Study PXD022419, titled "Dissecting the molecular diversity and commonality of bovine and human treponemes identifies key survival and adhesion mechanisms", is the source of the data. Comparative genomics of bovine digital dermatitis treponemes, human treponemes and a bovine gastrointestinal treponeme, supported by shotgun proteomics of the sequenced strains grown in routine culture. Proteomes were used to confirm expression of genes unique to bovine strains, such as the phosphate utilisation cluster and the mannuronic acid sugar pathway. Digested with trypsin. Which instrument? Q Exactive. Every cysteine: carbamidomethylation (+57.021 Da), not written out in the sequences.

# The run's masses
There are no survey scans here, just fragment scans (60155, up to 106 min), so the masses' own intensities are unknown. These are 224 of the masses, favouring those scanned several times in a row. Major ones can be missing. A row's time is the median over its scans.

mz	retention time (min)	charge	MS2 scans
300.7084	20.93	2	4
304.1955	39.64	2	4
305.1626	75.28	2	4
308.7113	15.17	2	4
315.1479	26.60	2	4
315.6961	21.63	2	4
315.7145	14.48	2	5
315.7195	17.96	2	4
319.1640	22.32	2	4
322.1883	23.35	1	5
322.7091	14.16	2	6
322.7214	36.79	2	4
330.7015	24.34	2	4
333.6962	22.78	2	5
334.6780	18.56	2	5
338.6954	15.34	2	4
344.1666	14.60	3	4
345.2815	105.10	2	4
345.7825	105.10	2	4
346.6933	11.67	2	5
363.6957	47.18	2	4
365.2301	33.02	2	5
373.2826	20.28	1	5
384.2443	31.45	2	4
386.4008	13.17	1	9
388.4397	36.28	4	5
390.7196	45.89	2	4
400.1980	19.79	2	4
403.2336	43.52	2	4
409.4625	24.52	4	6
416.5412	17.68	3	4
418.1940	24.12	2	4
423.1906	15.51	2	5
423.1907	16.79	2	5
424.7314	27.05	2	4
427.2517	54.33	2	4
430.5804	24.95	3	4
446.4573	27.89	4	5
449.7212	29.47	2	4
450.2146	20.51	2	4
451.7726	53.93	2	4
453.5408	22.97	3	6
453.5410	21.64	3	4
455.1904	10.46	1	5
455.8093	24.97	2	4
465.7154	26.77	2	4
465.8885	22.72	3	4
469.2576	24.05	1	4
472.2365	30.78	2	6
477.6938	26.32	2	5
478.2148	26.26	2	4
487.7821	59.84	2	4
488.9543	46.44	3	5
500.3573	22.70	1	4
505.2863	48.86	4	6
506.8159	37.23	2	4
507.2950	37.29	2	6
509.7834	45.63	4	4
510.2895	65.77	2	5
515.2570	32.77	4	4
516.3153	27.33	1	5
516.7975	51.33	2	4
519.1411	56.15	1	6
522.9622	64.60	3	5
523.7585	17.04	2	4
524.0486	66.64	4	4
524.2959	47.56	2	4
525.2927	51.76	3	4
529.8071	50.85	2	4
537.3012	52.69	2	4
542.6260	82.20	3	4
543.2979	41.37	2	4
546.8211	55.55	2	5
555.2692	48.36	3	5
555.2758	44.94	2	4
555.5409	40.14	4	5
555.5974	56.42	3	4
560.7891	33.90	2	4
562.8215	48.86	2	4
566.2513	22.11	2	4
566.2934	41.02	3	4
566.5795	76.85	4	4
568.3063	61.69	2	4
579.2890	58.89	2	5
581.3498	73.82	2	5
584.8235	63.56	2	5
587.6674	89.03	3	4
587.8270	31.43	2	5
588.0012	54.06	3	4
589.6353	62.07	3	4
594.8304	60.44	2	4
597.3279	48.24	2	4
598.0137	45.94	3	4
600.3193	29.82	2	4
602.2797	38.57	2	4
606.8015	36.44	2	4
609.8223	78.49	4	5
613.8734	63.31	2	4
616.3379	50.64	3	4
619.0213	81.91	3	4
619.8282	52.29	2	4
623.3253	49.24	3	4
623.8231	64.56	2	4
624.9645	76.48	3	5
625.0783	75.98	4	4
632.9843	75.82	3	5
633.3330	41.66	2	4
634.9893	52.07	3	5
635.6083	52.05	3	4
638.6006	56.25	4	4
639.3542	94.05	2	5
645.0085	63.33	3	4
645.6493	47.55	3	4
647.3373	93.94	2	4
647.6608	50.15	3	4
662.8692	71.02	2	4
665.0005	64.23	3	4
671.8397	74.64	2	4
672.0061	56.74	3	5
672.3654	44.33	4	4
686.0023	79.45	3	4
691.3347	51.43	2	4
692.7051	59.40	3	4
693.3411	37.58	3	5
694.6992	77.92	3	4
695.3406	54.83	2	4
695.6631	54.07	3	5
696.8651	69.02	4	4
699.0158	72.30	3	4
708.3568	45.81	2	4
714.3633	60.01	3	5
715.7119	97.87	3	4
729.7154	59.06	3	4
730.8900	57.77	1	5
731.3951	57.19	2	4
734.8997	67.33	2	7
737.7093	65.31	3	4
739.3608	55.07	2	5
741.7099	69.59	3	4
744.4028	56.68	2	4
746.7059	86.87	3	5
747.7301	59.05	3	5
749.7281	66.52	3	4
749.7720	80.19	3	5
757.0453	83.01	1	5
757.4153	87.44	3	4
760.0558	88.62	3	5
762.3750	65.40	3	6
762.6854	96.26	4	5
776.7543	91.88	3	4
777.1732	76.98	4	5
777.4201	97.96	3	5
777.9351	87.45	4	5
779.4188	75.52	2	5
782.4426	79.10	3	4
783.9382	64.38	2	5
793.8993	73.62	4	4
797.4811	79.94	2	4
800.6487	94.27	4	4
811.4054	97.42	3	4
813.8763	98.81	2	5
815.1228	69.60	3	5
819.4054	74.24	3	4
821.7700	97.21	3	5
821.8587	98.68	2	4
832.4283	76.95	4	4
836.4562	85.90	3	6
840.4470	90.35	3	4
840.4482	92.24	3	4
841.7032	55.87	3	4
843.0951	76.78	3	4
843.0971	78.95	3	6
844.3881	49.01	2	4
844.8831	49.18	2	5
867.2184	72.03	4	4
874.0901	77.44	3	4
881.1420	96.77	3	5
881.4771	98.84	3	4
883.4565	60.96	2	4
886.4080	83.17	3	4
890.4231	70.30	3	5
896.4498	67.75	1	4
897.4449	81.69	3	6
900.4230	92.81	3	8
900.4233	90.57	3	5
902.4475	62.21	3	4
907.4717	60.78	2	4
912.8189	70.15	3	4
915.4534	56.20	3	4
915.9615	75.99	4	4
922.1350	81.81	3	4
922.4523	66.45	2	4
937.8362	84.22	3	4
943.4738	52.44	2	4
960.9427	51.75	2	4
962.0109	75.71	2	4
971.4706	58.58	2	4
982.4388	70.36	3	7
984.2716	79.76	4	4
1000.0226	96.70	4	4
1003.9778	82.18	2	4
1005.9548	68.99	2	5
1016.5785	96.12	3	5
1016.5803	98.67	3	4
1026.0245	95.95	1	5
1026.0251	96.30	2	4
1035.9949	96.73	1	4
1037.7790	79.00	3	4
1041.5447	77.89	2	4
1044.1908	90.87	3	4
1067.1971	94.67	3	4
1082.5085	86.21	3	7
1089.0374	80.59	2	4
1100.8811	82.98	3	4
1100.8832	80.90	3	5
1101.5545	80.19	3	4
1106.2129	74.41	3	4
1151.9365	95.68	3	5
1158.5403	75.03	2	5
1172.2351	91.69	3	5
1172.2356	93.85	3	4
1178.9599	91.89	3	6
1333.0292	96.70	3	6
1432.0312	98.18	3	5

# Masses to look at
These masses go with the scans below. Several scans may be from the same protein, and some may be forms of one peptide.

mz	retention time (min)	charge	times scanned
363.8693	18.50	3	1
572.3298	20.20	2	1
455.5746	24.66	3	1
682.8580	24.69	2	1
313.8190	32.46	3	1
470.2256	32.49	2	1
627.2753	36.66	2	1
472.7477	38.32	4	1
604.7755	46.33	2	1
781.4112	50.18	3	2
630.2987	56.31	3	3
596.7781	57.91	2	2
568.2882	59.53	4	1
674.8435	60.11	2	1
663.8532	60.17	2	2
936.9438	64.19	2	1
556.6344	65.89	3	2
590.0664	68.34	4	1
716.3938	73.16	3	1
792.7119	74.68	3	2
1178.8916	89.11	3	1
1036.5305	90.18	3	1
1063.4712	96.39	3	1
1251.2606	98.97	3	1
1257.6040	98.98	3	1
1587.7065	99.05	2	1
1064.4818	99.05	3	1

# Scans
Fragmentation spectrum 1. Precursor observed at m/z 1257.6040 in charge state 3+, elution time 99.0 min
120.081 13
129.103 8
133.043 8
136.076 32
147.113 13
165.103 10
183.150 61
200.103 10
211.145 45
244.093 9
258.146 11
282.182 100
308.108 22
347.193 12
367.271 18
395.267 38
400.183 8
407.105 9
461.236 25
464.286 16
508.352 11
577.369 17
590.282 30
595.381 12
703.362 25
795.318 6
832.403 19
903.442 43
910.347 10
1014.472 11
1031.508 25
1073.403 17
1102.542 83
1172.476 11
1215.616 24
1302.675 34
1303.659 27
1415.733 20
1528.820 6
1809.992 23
Explained peaks: 147.113 [y1 +K]; 347.193 [y3 +AE]; 461.236 [y4 +N]; 590.282 [y5 +E]; 703.362 [y6 +I]; 832.403 [y7 +E]; 903.442 [y8 +A]; 1031.508 [y9 +Q]; 1102.542 [y10 +A]; 1215.616 [y11 +I]; 1302.675 [y12 +S]; 1415.733 [y13 +L]; 1528.820 [y14 +L]; 308.108 [b2 +FC]; 795.318 [b7]; 910.347 [b8 +D]; 1073.403 [b9 +Y]; 1172.476 [b10 +V]; 129.103 [y1-H2O]; 258.146 [y2-H2O]; 1014.472 [y9-NH3]; 200.103 [int(AQ)]; 244.093 [int(EN)]; 400.183 [int(AQAE)]; 407.105 [int(CMD)]; 120.081 [immonium F]; 133.043 [immonium C(cam)]; 136.076 [immonium Y]
Likeliest peptide: FCMDAGLDYVSCSSYSVP(+15.99)IALLSIAQAEIENAEK via the M+3 peak
P(correct): 0.90
Runners-up: none

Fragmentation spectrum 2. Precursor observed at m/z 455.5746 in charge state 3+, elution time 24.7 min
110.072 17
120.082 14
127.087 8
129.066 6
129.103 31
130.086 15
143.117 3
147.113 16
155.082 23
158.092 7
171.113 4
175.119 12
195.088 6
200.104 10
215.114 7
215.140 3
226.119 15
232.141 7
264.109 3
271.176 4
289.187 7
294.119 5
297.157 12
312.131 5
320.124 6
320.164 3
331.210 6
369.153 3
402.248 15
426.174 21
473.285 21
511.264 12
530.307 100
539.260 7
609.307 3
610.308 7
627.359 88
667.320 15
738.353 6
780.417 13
Explained peaks: 175.119 [y1 +R]; 232.141 [y2 +G]; 331.210 [y3 +V]; 402.248 [y4 +A]; 473.285 [y5 +A]; 530.307 [y6 +G]; 627.359 [y7 +P]; 312.131 [b3 +SSH]; 369.153 [b4 +G]; 426.174 [b5 +G]; 539.260 [b6 +I]; 667.320 [b8 +AG]; 738.353 [b9 +A]; 158.092 [y1-NH3]; 215.114 [y2-NH3]; 294.119 [b3-H2O]; 511.264 [a6]; 127.087 [int(PG-CO)]; 129.066 [int(AG)]; 143.117 [int(GI-CO)]; 155.082 [int(PG)]; 171.113 [int(GI)]; 195.088 [int(HG)]; 200.104 [int(AGA)]; 226.119 [int(GAP)]; 297.157 [int(AGAP)]; 110.072 [immonium H]
Likeliest peptide: SSHGGIAGAPGAAVGR
P(correct): 0.99
Runners-up: none

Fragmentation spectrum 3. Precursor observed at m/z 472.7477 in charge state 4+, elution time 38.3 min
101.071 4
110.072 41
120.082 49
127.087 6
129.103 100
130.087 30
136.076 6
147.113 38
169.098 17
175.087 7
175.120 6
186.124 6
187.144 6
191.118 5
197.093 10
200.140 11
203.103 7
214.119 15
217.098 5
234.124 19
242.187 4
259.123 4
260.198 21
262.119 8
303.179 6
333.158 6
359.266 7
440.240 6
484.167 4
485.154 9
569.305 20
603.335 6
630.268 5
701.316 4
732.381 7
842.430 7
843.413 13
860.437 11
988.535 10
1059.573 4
Explained peaks: 175.120 [y1 +R]; 303.179 [y3 +GA]; 440.240 [y4 +H]; 569.305 [b5]; 110.072 [immonium H]
Likeliest peptide: LSRPDIHLGLCGEHGAR
P(correct): 0.90
Runners-up: none

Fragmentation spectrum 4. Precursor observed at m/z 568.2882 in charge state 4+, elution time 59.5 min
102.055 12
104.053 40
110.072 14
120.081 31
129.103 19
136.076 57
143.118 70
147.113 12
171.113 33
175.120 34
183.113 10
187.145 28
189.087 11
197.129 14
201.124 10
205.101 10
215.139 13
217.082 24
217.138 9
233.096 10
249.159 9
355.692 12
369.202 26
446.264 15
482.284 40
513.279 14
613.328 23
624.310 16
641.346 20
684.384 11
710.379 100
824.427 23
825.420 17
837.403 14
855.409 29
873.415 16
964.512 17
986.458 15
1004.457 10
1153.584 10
Explained peaks: 175.120 [y1 +R]; 369.202 [y3 +GH]; 482.284 [y4 +L]; 613.328 [y5 +M]; 710.379 [y6 +P]; 355.692 [y6^2+]; 824.427 [y7 +N]; 1153.584 [y10 +SEI]; 513.279 [b4]; 641.346 [b5 +Q]; 873.415 [b7 +MT]; 1004.457 [b8 +M]; 624.310 [b5-NH3]; 855.409 [b7-H2O]; 986.458 [b8-H2O]; 143.118 [int(LG-CO)]; 171.113 [int(LG)]; 183.113 [int(LS-H2O)]; 189.087 [int(SE-CO)]; 201.124 [int(LS)]; 205.101 [int(MT-CO)]; 217.082 [int(SE)]; 233.096 [int(MT)]; 102.055 [immonium E]; 104.053 [immonium M]; 110.072 [immonium H]
Likeliest peptide: QLRDQMTMLSEINPMLGHR
P(correct): 0.99
Runners-up: none

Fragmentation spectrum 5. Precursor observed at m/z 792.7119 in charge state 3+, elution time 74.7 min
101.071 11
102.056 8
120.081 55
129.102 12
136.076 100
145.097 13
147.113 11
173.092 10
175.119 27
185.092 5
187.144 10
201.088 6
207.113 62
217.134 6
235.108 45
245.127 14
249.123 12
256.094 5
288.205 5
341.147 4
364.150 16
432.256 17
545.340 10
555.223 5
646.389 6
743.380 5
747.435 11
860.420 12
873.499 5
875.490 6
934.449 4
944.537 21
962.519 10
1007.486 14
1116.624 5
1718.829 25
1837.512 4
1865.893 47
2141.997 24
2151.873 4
Explained peaks: 175.119 [y1 +R]; 432.256 [y4 +GLS]; 545.340 [y5 +L]; 646.389 [y6 +T]; 747.435 [y7 +T]; 875.490 [y8 +Q]; 962.519 [y9 +S]; 1718.829 [y16]; 1865.893 [y17 +F]; 2141.997 [y19 +EF]; 235.108 [b2 +YA]; 364.150 [b3 +E]; 245.127 [y2-NH3]; 207.113 [a2]; 173.092 [int(AE-CO)]; 201.088 [int(AE)]; 101.071 [immonium Q]; 102.056 [immonium E]; 120.081 [immonium F]; 136.076 [immonium Y]
Likeliest peptide: YAEFFSFGTNDLSQTTLGLSR plus a sodium ion in place of a proton (+21.982 Da), site not determined
P(correct): 0.90
Runners-up: none

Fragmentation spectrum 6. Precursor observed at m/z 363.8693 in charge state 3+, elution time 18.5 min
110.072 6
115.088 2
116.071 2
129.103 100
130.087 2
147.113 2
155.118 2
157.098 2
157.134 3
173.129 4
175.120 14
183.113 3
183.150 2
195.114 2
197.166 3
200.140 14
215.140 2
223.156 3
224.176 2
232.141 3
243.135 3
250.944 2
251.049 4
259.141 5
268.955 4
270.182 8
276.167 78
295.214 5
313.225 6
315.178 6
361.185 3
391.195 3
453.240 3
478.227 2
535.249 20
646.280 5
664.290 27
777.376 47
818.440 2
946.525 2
Explained peaks: 175.120 [y1 +R]; 276.167 [y2 +T]; 391.195 [y3 +D]; 478.227 [y4 +S]; 535.249 [y5 +G]; 664.290 [y6 +E]; 777.376 [y7 +L]; 453.240 [y8^2+ +K]; 313.225 [b3 +IAK]; 259.141 [y2-NH3]; 646.280 [y6-H2O]; 295.214 [b3-H2O]; 157.134 [a2]; 200.140 [int(AK)]; 215.140 [int(LE-CO)]; 243.135 [int(LE)]
Likeliest peptide: IAKLEGSDTR
P(correct): 0.99
Runners-up: none

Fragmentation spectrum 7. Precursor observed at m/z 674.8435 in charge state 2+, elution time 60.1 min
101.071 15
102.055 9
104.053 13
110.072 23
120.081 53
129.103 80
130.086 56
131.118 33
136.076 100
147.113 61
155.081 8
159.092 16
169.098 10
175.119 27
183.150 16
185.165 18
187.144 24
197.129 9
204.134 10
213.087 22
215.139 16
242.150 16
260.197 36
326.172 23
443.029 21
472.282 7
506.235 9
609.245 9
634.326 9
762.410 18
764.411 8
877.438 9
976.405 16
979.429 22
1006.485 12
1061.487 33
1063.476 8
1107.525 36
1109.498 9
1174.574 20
Explained peaks: 147.113 [y1 +K]; 260.197 [y2 +L]; 877.438 [y7]; 1006.485 [y8 +E]; 1107.525 [y9 +T]; 242.150 [b2 +LQ]; 609.245 [b5 +TED(+21.98)]; 976.405 [b8 +FYG]; 129.103 [y1-H2O]; 130.086 [y1-NH3]; 326.172 [b3-NH3]; 101.071 [immonium Q]; 102.055 [immonium E]; 120.081 [immonium F]; 136.076 [immonium Y]
Likeliest peptide: LQTEDFYGILK + a sodium ion in place of a proton (+21.982 Da) (site open)
P(correct): 0.90
Runners-up: none

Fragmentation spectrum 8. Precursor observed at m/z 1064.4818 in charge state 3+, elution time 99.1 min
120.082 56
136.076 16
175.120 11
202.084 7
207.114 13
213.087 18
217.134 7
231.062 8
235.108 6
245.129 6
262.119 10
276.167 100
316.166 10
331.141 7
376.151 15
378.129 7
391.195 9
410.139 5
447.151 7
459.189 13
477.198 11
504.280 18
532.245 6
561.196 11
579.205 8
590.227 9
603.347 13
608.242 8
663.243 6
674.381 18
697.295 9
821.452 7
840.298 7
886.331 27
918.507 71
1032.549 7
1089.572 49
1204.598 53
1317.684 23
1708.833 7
Explained peaks: 175.120 [y1 +R]; 276.167 [y2 +T]; 391.195 [y3 +D]; 504.280 [y4 +L]; 603.347 [y5 +V]; 674.381 [y6 +A]; 821.452 [y7 +F]; 918.507 [y8 +P]; 1032.549 [y9 +N]; 1089.572 [y10 +G]; 1204.598 [y11 +D]; 1317.684 [y12 +I]; 231.062 [b2 +DD]; 378.129 [b3 +F]; 579.205 [b5 +NS]; 561.196 [b5-H2O]; 202.084 [int(NS)]; 207.114 [int(SF-CO)]; 213.087 [int(PD)]; 217.134 [int(PF-CO)]; 235.108 [int(SF)]; 245.129 [int(PF)]; 262.119 [int(FN)]; 316.166 [int(PFA)]; 376.151 [int(PDY)]; 477.198 [int(PDYT)]; 120.082 [immonium F]; 136.076 [immonium Y]
Likeliest peptide: DDFNSFMPDYTM(+15.99)YDLIDGNPFAVLDTR via the M+3 peak
P(correct): 0.50
Runners-up: DDFNSFM(+15.99)PDYTMYDLIDGNPFAVLDTR via the M+3 peak (0.40)
Positional isomers that this scan does not fully resolve.

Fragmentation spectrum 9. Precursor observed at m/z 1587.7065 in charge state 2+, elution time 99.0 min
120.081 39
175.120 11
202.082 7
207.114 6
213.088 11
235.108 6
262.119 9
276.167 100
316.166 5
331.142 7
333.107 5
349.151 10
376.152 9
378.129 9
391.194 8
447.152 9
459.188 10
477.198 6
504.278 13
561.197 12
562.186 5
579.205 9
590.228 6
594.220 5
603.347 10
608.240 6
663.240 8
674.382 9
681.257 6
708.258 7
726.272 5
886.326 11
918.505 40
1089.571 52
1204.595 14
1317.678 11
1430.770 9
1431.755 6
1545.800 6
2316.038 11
Explained peaks: 175.120 [y1 +R]; 276.167 [y2 +T]; 391.194 [y3 +D]; 504.278 [y4 +L]; 603.347 [y5 +V]; 674.382 [y6 +A]; 918.505 [y8 +PF]; 1089.571 [y10 +GN]; 1204.595 [y11 +D]; 1317.678 [y12 +I]; 1430.770 [y13 +L]; 1545.800 [y14 +D]; 378.129 [b3 +DDF]; 579.205 [b5 +NS]; 726.272 [b6 +F]; 561.197 [b5-H2O]; 562.186 [b5-NH3]; 708.258 [b6-H2O]; 202.082 [int(NS)]; 207.114 [int(SF-CO)]; 213.088 [int(PD)]; 235.108 [int(SF)]; 262.119 [int(FN)]; 316.166 [int(PFA)]; 331.142 [int(FNS-H2O)]; 349.151 [int(FNS)]; 376.152 [int(PDY)]; 477.198 [int(PDYT)]; 608.240 [int(PDYTM)]; 120.081 [immonium F]
Likeliest peptide: DDFNSFMPDYTMYDLIDGNPFAVLDTR via the M+2 peak
P(correct): 0.99
Runners-up: none

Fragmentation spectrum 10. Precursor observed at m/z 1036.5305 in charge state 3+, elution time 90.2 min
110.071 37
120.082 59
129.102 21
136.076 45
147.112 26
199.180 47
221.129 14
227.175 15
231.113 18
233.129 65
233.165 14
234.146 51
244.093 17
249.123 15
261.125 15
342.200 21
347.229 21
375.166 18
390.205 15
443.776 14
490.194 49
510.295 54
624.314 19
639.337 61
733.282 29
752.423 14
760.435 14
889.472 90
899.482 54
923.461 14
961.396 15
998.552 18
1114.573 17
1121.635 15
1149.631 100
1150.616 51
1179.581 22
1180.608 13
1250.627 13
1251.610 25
Explained peaks: 147.112 [y1 +K]; 234.146 [y2 +S]; 347.229 [y3 +L]; 639.337 [y5 +EY]; 752.423 [y6 +I]; 899.482 [y7 +F]; 998.552 [y8 +V]; 227.175 [b2 +LL]; 342.200 [b3 +D]; 510.295 [b5 +AP]; 760.435 [b7 +LH]; 889.472 [b8 +E]; 1149.631 [b10 +FL]; 129.102 [y1-H2O]; 199.180 [a2]; 1121.635 [a10]; 233.129 [int(PY-CO)]; 244.093 [int(DQ)]; 261.125 [int(PY)]; 375.166 [int(PYN)]; 390.205 [int(EFL)]; 490.194 [int(PYND)]; 624.314 [int(PLHEF)]; 733.282 [int(PYNDQD)]; 110.071 [immonium H]; 120.082 [immonium F]; 136.076 [immonium Y]
Likeliest peptide: LLDAPLHEFLPYNDQDLDVFIEYLSK
P(correct): 0.99
Runners-up: none

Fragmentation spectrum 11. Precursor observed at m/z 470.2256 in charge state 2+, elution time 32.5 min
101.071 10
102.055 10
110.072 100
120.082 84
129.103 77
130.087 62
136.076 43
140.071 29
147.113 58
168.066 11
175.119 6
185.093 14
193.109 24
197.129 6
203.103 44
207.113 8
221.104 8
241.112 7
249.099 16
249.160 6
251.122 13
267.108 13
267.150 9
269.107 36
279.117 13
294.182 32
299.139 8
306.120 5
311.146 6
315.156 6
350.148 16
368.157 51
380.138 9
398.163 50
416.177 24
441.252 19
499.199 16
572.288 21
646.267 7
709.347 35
Explained peaks: 147.113 [y1 +K]; 294.182 [y2 +F]; 441.252 [y3 +F]; 572.288 [y4 +M]; 709.347 [y5 +H]; 368.157 [b3 +TEH]; 499.199 [b4 +M]; 646.267 [b5 +F]; 129.103 [y1-H2O]; 130.087 [y1-NH3]; 350.148 [b3-H2O]; 203.103 [a2]; 241.112 [int(HM-CO)]; 249.099 [int(EH-H2O)]; 251.122 [int(MF-CO)]; 267.108 [int(EH)]; 269.107 [int(HM)]; 279.117 [int(MF)]; 416.177 [int(HMF)]; 102.055 [immonium E]; 110.072 [immonium H]; 120.082 [immonium F]
Likeliest peptide: TEHMFFK
P(correct): 0.99
Runners-up: none

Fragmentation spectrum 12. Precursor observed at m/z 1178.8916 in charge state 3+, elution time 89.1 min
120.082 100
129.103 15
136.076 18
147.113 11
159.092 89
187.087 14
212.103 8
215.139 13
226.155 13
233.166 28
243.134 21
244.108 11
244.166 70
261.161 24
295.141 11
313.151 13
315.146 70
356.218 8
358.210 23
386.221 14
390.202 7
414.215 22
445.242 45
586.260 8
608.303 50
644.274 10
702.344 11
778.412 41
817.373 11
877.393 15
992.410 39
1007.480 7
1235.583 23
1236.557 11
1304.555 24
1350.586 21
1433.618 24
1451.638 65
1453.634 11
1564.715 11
Explained peaks: none made
Likeliest peptide: no reliable match

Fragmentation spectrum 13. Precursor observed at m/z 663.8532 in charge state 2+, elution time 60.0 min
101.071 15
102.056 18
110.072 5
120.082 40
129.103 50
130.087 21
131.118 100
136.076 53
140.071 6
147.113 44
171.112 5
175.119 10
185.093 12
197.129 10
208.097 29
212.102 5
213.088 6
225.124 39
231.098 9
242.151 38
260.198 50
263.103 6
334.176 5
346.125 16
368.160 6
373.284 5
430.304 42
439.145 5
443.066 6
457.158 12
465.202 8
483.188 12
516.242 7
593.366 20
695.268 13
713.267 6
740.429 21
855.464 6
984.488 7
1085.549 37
Compared with scan 7, this peptide measures about 21.98 Da lighter. Shared peaks include that scan's b2, y1 and y2. Shifted by that mass: that scan's y7 to 855.464, y8 to 984.488, y9 to 1085.549.
Explained peaks: 147.113 [y1 +K]; 260.198 [y2 +L]; 373.284 [y3 +I]; 430.304 [y4 +G]; 593.366 [y5 +Y]; 740.429 [y6 +F]; 855.464 [y7 +D]; 984.488 [y8 +E]; 1085.549 [y9 +T]; 242.151 [b2 +LQ]; 129.103 [y1-H2O]; 130.087 [y1-NH3]; 225.124 [b2-NH3]; 171.112 [int(GI)]; 213.088 [int(TE-H2O)]; 231.098 [int(TE)]; 263.103 [int(DF)]; 334.176 [int(YGI)]; 346.125 [int(TED)]; 368.160 [int(FYG)]; 483.188 [int(DFYG)]; 101.071 [immonium Q]; 102.056 [immonium E]; 120.082 [immonium F]; 136.076 [immonium Y]
Likeliest peptide: LQTEDFYGILK
P(correct): 0.99
Runners-up: none

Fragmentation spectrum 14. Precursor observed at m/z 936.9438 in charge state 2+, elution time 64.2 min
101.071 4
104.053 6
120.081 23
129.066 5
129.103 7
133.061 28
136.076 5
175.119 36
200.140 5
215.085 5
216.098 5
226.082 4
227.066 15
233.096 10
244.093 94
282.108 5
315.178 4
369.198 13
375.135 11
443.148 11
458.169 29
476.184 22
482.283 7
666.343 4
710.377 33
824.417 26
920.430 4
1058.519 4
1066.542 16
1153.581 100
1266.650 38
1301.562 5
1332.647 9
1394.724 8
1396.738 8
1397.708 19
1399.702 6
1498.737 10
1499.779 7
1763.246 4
Relative to scan 4, this peptide measures about 397.25 Da lighter. Recurring here: that scan's y1, y3, y4, y6, y7 and y10. Moved by the same mass: scan 4's b5 to 244.093 (b2 here).
Explained peaks: 175.119 [y1 +R]; 369.198 [y3 +GH]; 482.283 [y4 +L]; 710.377 [y6 +PM]; 824.417 [y7 +N]; 1066.542 [y9 +EI]; 1153.581 [y10 +S]; 1266.650 [y11 +L]; 1397.708 [y12 +M]; 1498.737 [y13 +T]; 244.093 [b2 +DQ]; 375.135 [b3 +M]; 476.184 [b4 +T]; 226.082 [b2-H2O]; 227.066 [b2-NH3]; 458.169 [b4-H2O]; 216.098 [a2]; 215.085 [int(MT-H2O)]; 233.096 [int(MT)]; 101.071 [immonium Q]; 104.053 [immonium M]
Likeliest peptide: DQMTMLSEINPMLGHR
P(correct): 0.99
Runners-up: none

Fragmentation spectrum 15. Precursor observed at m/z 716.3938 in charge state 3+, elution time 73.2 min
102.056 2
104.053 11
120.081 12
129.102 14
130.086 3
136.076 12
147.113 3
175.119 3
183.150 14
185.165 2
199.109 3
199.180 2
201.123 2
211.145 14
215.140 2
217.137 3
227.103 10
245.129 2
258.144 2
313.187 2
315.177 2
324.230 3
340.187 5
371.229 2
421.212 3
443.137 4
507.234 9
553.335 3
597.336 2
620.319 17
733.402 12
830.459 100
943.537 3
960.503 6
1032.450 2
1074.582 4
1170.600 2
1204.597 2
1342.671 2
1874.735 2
Explained peaks: 175.119 [y1 +R]; 507.234 [y4 +MNS]; 620.319 [y5 +I]; 733.402 [y6 +L]; 830.459 [y7 +P]; 943.537 [y8 +I]; 1074.582 [y9 +M]; 258.144 [b2 +EK]; 371.229 [b3 +I]; 960.503 [b8]; 553.335 [b5-H2O]; 102.056 [a1]; 183.150 [int(IP-CO)]; 199.109 [int(PE-CO)]; 201.123 [int(TV)]; 211.145 [int(IP)]; 215.140 [int(IT)]; 227.103 [int(PE)]; 324.230 [int(IPL)]; 340.187 [int(PEI)]; 104.053 [immonium M]; 136.076 [immonium Y]
Likeliest peptide: EKITVYPEIMIPLIMNSR
P(correct): 0.99
Runners-up: none

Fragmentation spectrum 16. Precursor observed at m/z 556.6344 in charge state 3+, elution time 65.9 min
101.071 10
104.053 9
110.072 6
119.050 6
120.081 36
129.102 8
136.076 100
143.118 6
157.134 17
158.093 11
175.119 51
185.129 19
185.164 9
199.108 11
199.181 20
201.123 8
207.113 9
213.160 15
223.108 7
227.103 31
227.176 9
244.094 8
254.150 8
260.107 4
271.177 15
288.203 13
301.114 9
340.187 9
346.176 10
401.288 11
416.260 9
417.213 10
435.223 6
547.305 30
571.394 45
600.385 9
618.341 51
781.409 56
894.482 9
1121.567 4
Explained peaks: 175.119 [y1 +R]; 288.203 [y2 +I]; 416.260 [y3 +Q]; 547.305 [y4 +M]; 618.341 [y5 +A]; 781.409 [y6 +Y]; 894.482 [y7 +I]; 185.129 [b2 +IA]; 1121.567 [b10]; 158.093 [y1-NH3]; 271.177 [y2-NH3]; 157.134 [a2]; 199.108 [int(PE-CO)]; 201.123 [int(IS)]; 227.103 [int(PE)]; 260.107 [int(MQ)]; 340.187 [int(PEI)]; 435.223 [int(AISY)]; 101.071 [immonium Q]; 104.053 [immonium M]; 136.076 [immonium Y]
Likeliest peptide: IAISYPEIYAMQIR
P(correct): 0.99
Runners-up: none

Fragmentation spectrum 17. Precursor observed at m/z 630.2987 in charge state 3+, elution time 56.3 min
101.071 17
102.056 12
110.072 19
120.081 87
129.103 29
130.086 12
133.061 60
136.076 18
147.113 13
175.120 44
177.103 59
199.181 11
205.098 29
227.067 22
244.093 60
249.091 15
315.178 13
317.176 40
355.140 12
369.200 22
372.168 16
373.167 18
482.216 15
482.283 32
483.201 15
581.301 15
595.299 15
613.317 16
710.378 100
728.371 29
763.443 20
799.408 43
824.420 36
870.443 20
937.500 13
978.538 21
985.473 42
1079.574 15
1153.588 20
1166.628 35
Relative to scan 14, the neutral mass is about 16.00 Da heavier. Shared peaks include scan 14's b2, y1, y3, y4, y6, y7 and y10.
Explained peaks: 175.120 [y1 +R]; 369.200 [y3 +GH]; 482.283 [y4 +L]; 613.317 [y5 +M]; 710.378 [y6 +P]; 824.420 [y7 +N]; 937.500 [y8 +I]; 1153.588 [y10 +SE]; 244.093 [b2 +DQ]; 227.067 [b2-NH3]; 101.071 [immonium Q]; 102.056 [immonium E]; 110.072 [immonium H]
Likeliest peptide: DQMTM(+15.99)LSEINPMLGHR
P(correct): 0.60
Runners-up: DQM(+15.99)TMLSEINPMLGHR (0.35)
Positional isomers that this scan does not fully resolve.
Likely co-fragmented peptide: GFADAAFATFSR/2 at m/z 630.81, with 205.098 [b2]; 581.301 [y5]; 728.371 [y6]; 799.408 [y7]; 870.443 [y8]; 985.473 [y9]

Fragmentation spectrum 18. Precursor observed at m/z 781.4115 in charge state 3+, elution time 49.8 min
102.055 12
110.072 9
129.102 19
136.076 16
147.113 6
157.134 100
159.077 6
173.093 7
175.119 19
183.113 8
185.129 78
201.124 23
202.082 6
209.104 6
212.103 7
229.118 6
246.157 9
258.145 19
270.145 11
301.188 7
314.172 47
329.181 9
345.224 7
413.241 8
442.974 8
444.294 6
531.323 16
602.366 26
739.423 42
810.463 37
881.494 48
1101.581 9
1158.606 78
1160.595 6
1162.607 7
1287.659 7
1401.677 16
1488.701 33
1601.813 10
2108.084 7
Explained peaks: 175.119 [y1 +R]; 246.157 [y2 +A]; 345.224 [y3 +V]; 444.294 [y4 +V]; 531.323 [y5 +S]; 602.366 [y6 +A]; 739.423 [y7 +H]; 810.463 [y8 +A]; 881.494 [y9 +A]; 1101.581 [y11 +GY]; 1158.606 [y12 +G]; 1287.659 [y13 +E]; 1401.677 [y14 +N]; 1488.701 [y15 +S]; 1601.813 [y16 +L]; 185.129 [b2 +AI]; 314.172 [b3 +E]; 413.241 [b4 +V]; 157.134 [a2]; 159.077 [int(TG)]; 173.093 [int(AT)]; 183.113 [int(LS-H2O)]; 201.124 [int(LS)]; 202.082 [int(SN)]; 209.104 [int(AH)]; 229.118 [int(EV)]; 258.145 [int(TGV)]; 329.181 [int(VATG)]; 102.055 [immonium E]; 110.072 [immonium H]; 136.076 [immonium Y]
Likeliest peptide: AIEVATGVLSNEGGYAAHASVVAR
P(correct): 0.99
Runners-up: none

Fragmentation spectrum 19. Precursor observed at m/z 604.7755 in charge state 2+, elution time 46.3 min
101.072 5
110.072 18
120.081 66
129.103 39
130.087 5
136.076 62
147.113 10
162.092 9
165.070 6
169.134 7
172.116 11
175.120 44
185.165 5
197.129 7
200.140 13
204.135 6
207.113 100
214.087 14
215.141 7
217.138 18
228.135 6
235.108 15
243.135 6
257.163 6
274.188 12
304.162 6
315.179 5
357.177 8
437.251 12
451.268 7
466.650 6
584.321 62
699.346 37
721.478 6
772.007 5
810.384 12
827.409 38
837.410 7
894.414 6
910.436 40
Explained peaks: 175.120 [y1 +R]; 274.188 [y2 +V]; 437.251 [y3 +Y]; 584.321 [y4 +F]; 699.346 [y5 +D]; 827.409 [y6 +Q]; 235.108 [b2 +SF]; 257.163 [y2-NH3]; 810.384 [y6-NH3]; 207.113 [a2]; 101.072 [immonium Q]; 120.081 [immonium F]; 136.076 [immonium Y]
Likeliest peptide: SFM(+15.99)QDFYVR
P(correct): 0.99
Runners-up: none

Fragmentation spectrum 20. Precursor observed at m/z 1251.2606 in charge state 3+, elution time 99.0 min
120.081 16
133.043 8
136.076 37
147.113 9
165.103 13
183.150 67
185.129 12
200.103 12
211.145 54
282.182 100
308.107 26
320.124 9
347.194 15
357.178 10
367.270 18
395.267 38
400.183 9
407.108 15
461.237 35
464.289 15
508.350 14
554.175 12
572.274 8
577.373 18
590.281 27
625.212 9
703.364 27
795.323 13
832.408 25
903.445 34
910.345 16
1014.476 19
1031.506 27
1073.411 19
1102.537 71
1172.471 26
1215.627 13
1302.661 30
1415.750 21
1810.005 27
Explained peaks: 147.113 [y1 +K]; 347.194 [y3 +AE]; 461.237 [y4 +N]; 590.281 [y5 +E]; 703.364 [y6 +I]; 832.408 [y7 +E]; 903.445 [y8 +A]; 1031.506 [y9 +Q]; 1102.537 [y10 +A]; 1215.627 [y11 +I]; 1302.661 [y12 +S]; 1415.750 [y13 +L]; 1810.005 [y17]; 308.107 [b2 +FC]; 554.175 [b4 +MD]; 625.212 [b5 +A]; 795.323 [b7 +GL]; 910.345 [b8 +D]; 1073.411 [b9 +Y]; 1172.471 [b10 +V]; 572.274 [y5-H2O]; 1014.476 [y9-NH3]; 183.150 [int(PI-CO)]; 185.129 [int(IA)]; 200.103 [int(AQ)]; 211.145 [int(PI)]; 282.182 [int(PIA)]; 357.178 [int(IEN)]; 395.267 [int(PIAL)]; 400.183 [int(AQAE)]; 407.108 [int(CMD)]; 508.350 [int(PIALL)]; 120.081 [immonium F]; 133.043 [immonium C(cam)]; 136.076 [immonium Y]
Likeliest peptide: FCMDAGLDYVSCSSYSVPIALLSIAQAEIENAEK
P(correct): 0.99
Runners-up: none

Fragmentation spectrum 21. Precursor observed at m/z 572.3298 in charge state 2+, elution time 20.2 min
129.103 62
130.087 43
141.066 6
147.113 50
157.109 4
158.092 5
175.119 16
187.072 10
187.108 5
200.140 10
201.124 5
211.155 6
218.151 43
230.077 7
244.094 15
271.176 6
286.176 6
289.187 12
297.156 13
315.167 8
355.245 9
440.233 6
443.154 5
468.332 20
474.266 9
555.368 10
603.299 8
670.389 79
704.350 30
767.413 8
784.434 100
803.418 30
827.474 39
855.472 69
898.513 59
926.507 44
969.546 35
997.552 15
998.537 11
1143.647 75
Explained peaks: 147.113 [y1 +K]; 218.151 [y2 +A]; 289.187 [y3 +A]; 474.266 [y5 +NA]; 355.245 [b3 +RVV]; 468.332 [b4 +L]; 555.368 [b5 +S]; 670.389 [b6 +D]; 784.434 [b7 +N]; 855.472 [b8 +A]; 926.507 [b9 +A]; 997.552 [b10 +A]; 129.103 [y1-H2O]; 130.087 [y1-NH3]; 200.140 [y2-H2O]; 201.124 [y2-NH3]; 271.176 [y3-H2O]; 969.546 [y10-H2O]; 767.413 [b7-NH3]; 827.474 [a8]; 898.513 [a9]; 1143.647 [p]; 230.077 [int(DN)]
Likeliest peptide: RVVLSDNAAAK
P(correct): 0.99
Runners-up: none
Likely co-fragmented peptide: ADGVVTYHQR/2 at m/z 573.29, with 175.119 [y1]; 187.072 [b2]; 244.094 [b3]; 603.299 [y4]; 704.350 [y5]; 803.418 [y6]

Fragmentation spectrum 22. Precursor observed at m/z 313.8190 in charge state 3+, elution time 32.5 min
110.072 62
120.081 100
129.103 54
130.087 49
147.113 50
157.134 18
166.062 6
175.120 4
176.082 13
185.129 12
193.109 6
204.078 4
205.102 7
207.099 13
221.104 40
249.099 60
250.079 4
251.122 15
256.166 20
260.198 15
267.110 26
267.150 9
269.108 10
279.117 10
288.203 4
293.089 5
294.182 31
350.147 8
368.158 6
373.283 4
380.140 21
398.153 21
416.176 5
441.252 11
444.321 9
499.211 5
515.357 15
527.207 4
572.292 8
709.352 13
The same neutral mass as scan 11, in a different charge state and at about the same time. Shared peaks include that scan's b3, y1, y2, y3, y4 and y5.
Explained peaks: 147.113 [y1 +K]; 294.182 [y2 +F]; 441.252 [y3 +F]; 572.292 [y4 +M]; 709.352 [y5 +H]; 368.158 [b3 +TEH]; 129.103 [y1-H2O]; 130.087 [y1-NH3]; 350.147 [b3-H2O]; 249.099 [int(EH-H2O)]; 251.122 [int(MF-CO)]; 267.110 [int(EH)]; 269.108 [int(HM)]; 279.117 [int(MF)]; 380.140 [int(EHM-H2O)]; 398.153 [int(EHM)]; 416.176 [int(HMF)]; 110.072 [immonium H]; 120.081 [immonium F]
Likeliest peptide: TEHMFFK
P(correct): 0.99
Runners-up: none

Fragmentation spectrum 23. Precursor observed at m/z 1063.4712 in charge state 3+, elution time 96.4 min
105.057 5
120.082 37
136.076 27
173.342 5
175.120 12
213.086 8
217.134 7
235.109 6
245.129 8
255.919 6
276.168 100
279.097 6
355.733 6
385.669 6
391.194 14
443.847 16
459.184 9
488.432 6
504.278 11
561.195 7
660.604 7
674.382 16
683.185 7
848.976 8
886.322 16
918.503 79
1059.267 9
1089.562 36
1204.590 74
Explained peaks: 175.120 [y1 +R]; 276.168 [y2 +T]; 391.194 [y3 +D]; 504.278 [y4 +L]; 674.382 [y6 +AV]; 918.503 [y8 +PF]; 1089.562 [y10 +GN]; 1204.590 [y11 +D]; 561.195 [b5-H2O]; 213.086 [int(PD)]; 217.134 [int(PF-CO)]; 235.109 [int(SF)]; 245.129 [int(PF)]; 279.097 [int(DY)]; 120.082 [immonium F]; 136.076 [immonium Y]
Likeliest peptide: DDFNSFM(+15.99)PDYTMYDLIDGNPFAVLDTR
P(correct): 0.50
Runners-up: DDFNSFMPDYTM(+15.99)YDLIDGNPFAVLDTR (0.40)
Positional isomers that this scan does not fully resolve.

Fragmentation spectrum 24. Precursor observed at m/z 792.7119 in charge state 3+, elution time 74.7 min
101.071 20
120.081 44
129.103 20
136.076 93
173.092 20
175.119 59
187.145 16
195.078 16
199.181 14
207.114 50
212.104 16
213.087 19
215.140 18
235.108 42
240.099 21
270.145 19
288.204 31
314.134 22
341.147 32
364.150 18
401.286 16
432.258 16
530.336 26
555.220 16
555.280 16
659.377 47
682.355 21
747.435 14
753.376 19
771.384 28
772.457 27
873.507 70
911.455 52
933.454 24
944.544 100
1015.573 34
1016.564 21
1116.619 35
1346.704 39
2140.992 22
Explained peaks: 175.119 [y1 +R]; 432.258 [y4 +GLS]; 747.435 [y7 +TTL]; 933.454 [y17^2+]; 235.108 [b2 +YA]; 364.150 [b3 +E]; 207.114 [a2]; 101.071 [immonium Q]; 120.081 [immonium F]; 136.076 [immonium Y]
Likeliest peptide: YAEFFSFGTNDLSQTTLGLSR with a sodium ion in place of a proton (+21.982 Da) (unlocalised)
P(correct): 0.40
Runners-up: none

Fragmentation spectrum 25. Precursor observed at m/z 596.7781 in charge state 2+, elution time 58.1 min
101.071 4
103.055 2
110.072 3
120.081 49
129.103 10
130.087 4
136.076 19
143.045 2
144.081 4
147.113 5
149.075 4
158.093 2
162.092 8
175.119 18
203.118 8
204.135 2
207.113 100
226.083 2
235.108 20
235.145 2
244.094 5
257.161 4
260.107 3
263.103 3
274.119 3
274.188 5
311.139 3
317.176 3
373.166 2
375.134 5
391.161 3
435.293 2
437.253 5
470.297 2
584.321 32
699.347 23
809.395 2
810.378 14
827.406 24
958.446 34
Compared with scan 19, the neutral mass is about 15.99 Da lighter. Recurring here: scan 19's b2, y1, y2, y3, y4, y5 and y6.
Explained peaks: 175.119 [y1 +R]; 274.188 [y2 +V]; 437.253 [y3 +Y]; 584.321 [y4 +F]; 699.347 [y5 +D]; 827.406 [y6 +Q]; 958.446 [y7 +M]; 235.108 [b2 +SF]; 158.093 [y1-NH3]; 257.161 [y2-NH3]; 809.395 [y6-H2O]; 810.378 [y6-NH3]; 207.113 [a2]; 244.094 [int(QD)]; 260.107 [int(MQ)]; 263.103 [int(DF)]; 311.139 [int(FY)]; 375.134 [int(MQD)]; 391.161 [int(QDF)]; 101.071 [immonium Q]; 120.081 [immonium F]; 136.076 [immonium Y]
Likeliest peptide: SFMQDFYVR
P(correct): 0.99
Runners-up: none

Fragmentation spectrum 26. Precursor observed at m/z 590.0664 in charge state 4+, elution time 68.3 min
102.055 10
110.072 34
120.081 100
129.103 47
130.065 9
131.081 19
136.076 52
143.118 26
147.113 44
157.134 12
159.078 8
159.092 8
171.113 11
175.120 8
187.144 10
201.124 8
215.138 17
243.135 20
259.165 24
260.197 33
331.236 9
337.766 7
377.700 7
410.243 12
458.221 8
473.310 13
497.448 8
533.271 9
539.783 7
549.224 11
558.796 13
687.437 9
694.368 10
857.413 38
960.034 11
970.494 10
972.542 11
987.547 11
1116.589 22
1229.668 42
Explained peaks: 147.113 [y1 +K]; 260.197 [y2 +L]; 987.547 [y8]; 1116.589 [y9 +E]; 558.796 [y9^2+]; 1229.668 [y10 +L]; 694.368 [y12^2+ +SA]; 243.135 [b2 +IE]; 857.413 [b8]; 970.494 [b9 +I]; 129.103 [y1-H2O]; 215.138 [a2]; 131.081 [int(SA-CO)]; 143.118 [int(LG-CO)]; 159.078 [int(SA)]; 171.113 [int(LG)]; 201.124 [int(IS)]; 102.055 [immonium E]; 110.072 [immonium H]; 136.076 [immonium Y]
Likeliest peptide: IEGHSYLGISALEEEIRAELK
P(correct): 0.90
Runners-up: none

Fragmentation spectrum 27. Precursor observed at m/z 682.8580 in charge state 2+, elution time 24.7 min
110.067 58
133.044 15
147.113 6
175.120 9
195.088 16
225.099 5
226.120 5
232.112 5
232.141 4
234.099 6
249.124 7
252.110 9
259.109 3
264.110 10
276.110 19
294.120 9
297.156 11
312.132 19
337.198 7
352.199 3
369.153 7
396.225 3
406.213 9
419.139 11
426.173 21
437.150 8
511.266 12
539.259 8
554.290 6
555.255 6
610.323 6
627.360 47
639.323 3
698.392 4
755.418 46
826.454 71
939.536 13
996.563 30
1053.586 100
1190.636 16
Same neutral mass as scan 2, in a different charge state and at about the same time. Recurring here: scan 2's b3, b4, b5, b6, y1, y2 and y7.
Explained peaks: 175.120 [y1 +R]; 232.141 [y2 +G]; 627.360 [y7]; 698.392 [y8 +A]; 755.418 [y9 +G]; 826.454 [y10 +A]; 939.536 [y11 +I]; 996.563 [y12 +G]; 1053.586 [y13 +G]; 1190.636 [y14 +H]; 312.132 [b3 +SSH]; 369.153 [b4 +G]; 426.173 [b5 +G]; 539.259 [b6 +I]; 294.120 [b3-H2O]; 511.266 [a6]; 195.088 [int(HG)]; 225.099 [int(SH)]; 226.120 [int(GAP)]; 252.110 [int(HGG)]; 297.156 [int(AGAP)]; 396.225 [int(PGAAV)]
Likeliest peptide: SSHGGIAGAPGAAVGR
P(correct): 0.99
Runners-up: none

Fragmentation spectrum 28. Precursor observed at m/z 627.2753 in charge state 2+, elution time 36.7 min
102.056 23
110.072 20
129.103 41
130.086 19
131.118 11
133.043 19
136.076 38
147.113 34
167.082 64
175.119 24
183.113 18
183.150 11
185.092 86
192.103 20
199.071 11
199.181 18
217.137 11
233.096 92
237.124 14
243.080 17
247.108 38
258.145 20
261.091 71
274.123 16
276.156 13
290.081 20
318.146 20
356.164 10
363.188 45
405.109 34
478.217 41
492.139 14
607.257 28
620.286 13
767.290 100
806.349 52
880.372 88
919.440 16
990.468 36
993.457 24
Explained peaks: 147.113 [y1 +K]; 276.156 [y2 +E]; 363.188 [y3 +S]; 478.217 [y4 +D]; 607.257 [y5 +E]; 767.290 [y6 +C]; 880.372 [y7 +L]; 993.457 [y8 +I]; 261.091 [b2 +EM]; 129.103 [y1-H2O]; 130.086 [y1-NH3]; 258.145 [y2-H2O]; 243.080 [b2-H2O]; 356.164 [b3-H2O]; 102.056 [a1]; 233.096 [a2]; 274.123 [int(LC)]; 290.081 [int(CE)]; 405.109 [int(CED)]; 492.139 [int(CEDS)]; 133.043 [immonium C(cam)]
Likeliest peptide: EMILCEDSEK
P(correct): 0.99
Runners-up: none

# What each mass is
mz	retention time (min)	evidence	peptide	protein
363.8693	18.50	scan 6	IAKLEGSDTR	Pyruvate, phosphate dikinase (A0AAE6IU69)
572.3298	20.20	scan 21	RVVLSDNAAAK	Pyruvate, phosphate dikinase (A0AAE6IU69)
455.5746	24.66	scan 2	SSHGGIAGAPGAAVGR	Pyruvate, phosphate dikinase (A0AAE6IU69)
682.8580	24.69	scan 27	SSHGGIAGAPGAAVGR	Pyruvate, phosphate dikinase (A0AAE6IU69)
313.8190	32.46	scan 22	TEHMFFK	Pyruvate, phosphate dikinase (A0AAE6IU69)
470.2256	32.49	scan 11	TEHMFFK	Pyruvate, phosphate dikinase (A0AAE6IU69)
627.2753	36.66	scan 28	EMILCEDSEK	Pyruvate, phosphate dikinase (A0AAE6IU69)
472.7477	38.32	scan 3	LSRPDIHLGLCGEHGAR	Pyruvate, phosphate dikinase (A0AAE6IU69)
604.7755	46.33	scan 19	SFM(+15.99)QDFYVR	Pyruvate, phosphate dikinase (A0AAE6IU69)
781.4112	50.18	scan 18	AIEVATGVLSNEGGYAAHASVVAR	Pyruvate, phosphate dikinase (A0AAE6IU69)
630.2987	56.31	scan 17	DQMTM(+15.99)LSEINPMLGHR (site uncertain)	Pyruvate, phosphate dikinase (A0AAE6IU69)
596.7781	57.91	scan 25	SFMQDFYVR	Pyruvate, phosphate dikinase (A0AAE6IU69)
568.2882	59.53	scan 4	QLRDQMTMLSEINPMLGHR	Pyruvate, phosphate dikinase (A0AAE6IU69)
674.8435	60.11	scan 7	LQTEDFYGILK with a sodium ion in place of a proton (+21.982 Da) (unlocalised)	Pyruvate, phosphate dikinase (A0AAE6IU69)
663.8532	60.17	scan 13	LQTEDFYGILK	Pyruvate, phosphate dikinase (A0AAE6IU69)
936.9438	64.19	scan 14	DQMTMLSEINPMLGHR	Pyruvate, phosphate dikinase (A0AAE6IU69)
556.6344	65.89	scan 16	IAISYPEIYAMQIR	Pyruvate, phosphate dikinase (A0AAE6IU69)
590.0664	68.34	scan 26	IEGHSYLGISALEEEIRAELK	Pyruvate, phosphate dikinase (A0AAE6IU69)
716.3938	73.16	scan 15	EKITVYPEIMIPLIMNSR	Pyruvate, phosphate dikinase (A0AAE6IU69)
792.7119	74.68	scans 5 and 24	YAEFFSFGTNDLSQTTLGLSR with a sodium ion in place of a proton (+21.982 Da) (unlocalised)	Pyruvate, phosphate dikinase (A0AAE6IU69)
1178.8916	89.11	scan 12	not assigned	-
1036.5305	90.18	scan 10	LLDAPLHEFLPYNDQDLDVFIEYLSK	Pyruvate, phosphate dikinase (A0AAE6IU69)
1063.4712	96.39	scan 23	DDFNSFM(+15.99)PDYTMYDLIDGNPFAVLDTR (site uncertain)	Pyruvate, phosphate dikinase (A0AAE6IU69)
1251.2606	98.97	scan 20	FCMDAGLDYVSCSSYSVPIALLSIAQAEIENAEK	Pyruvate, phosphate dikinase (A0AAE6IU69)
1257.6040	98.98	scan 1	FCMDAGLDYVSCSSYSVP(+15.99)IALLSIAQAEIENAEK via the M+3 peak	Pyruvate, phosphate dikinase (A0AAE6IU69)
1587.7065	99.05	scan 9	DDFNSFMPDYTMYDLIDGNPFAVLDTR via the M+2 peak	Pyruvate, phosphate dikinase (A0AAE6IU69)
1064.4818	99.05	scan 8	DDFNSFMPDYTM(+15.99)YDLIDGNPFAVLDTR via the M+3 peak (site uncertain)	Pyruvate, phosphate dikinase (A0AAE6IU69)

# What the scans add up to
- Scans 1, 2, 3, 4, 5, 6, 7, 8, 9, 10, 11, 13, 14, 15, 16, 17, 18, 19, 20, 21, 22, 23, 25, 26, 27 and 28: 18 peptides of Pyruvate, phosphate dikinase (FUT82_10535, A0AAE6IU69, Treponema phagedenis). These scans cover residues 372-387, 401-410, 425-448, 518-526, 551-557, 566-575, 586-596, 607-632, 642-660, 664-677, 689-706, 717-737, 764-811, 825-841, 847-880 and 889-899 of its 912 residues. Scan 24 may belong here too.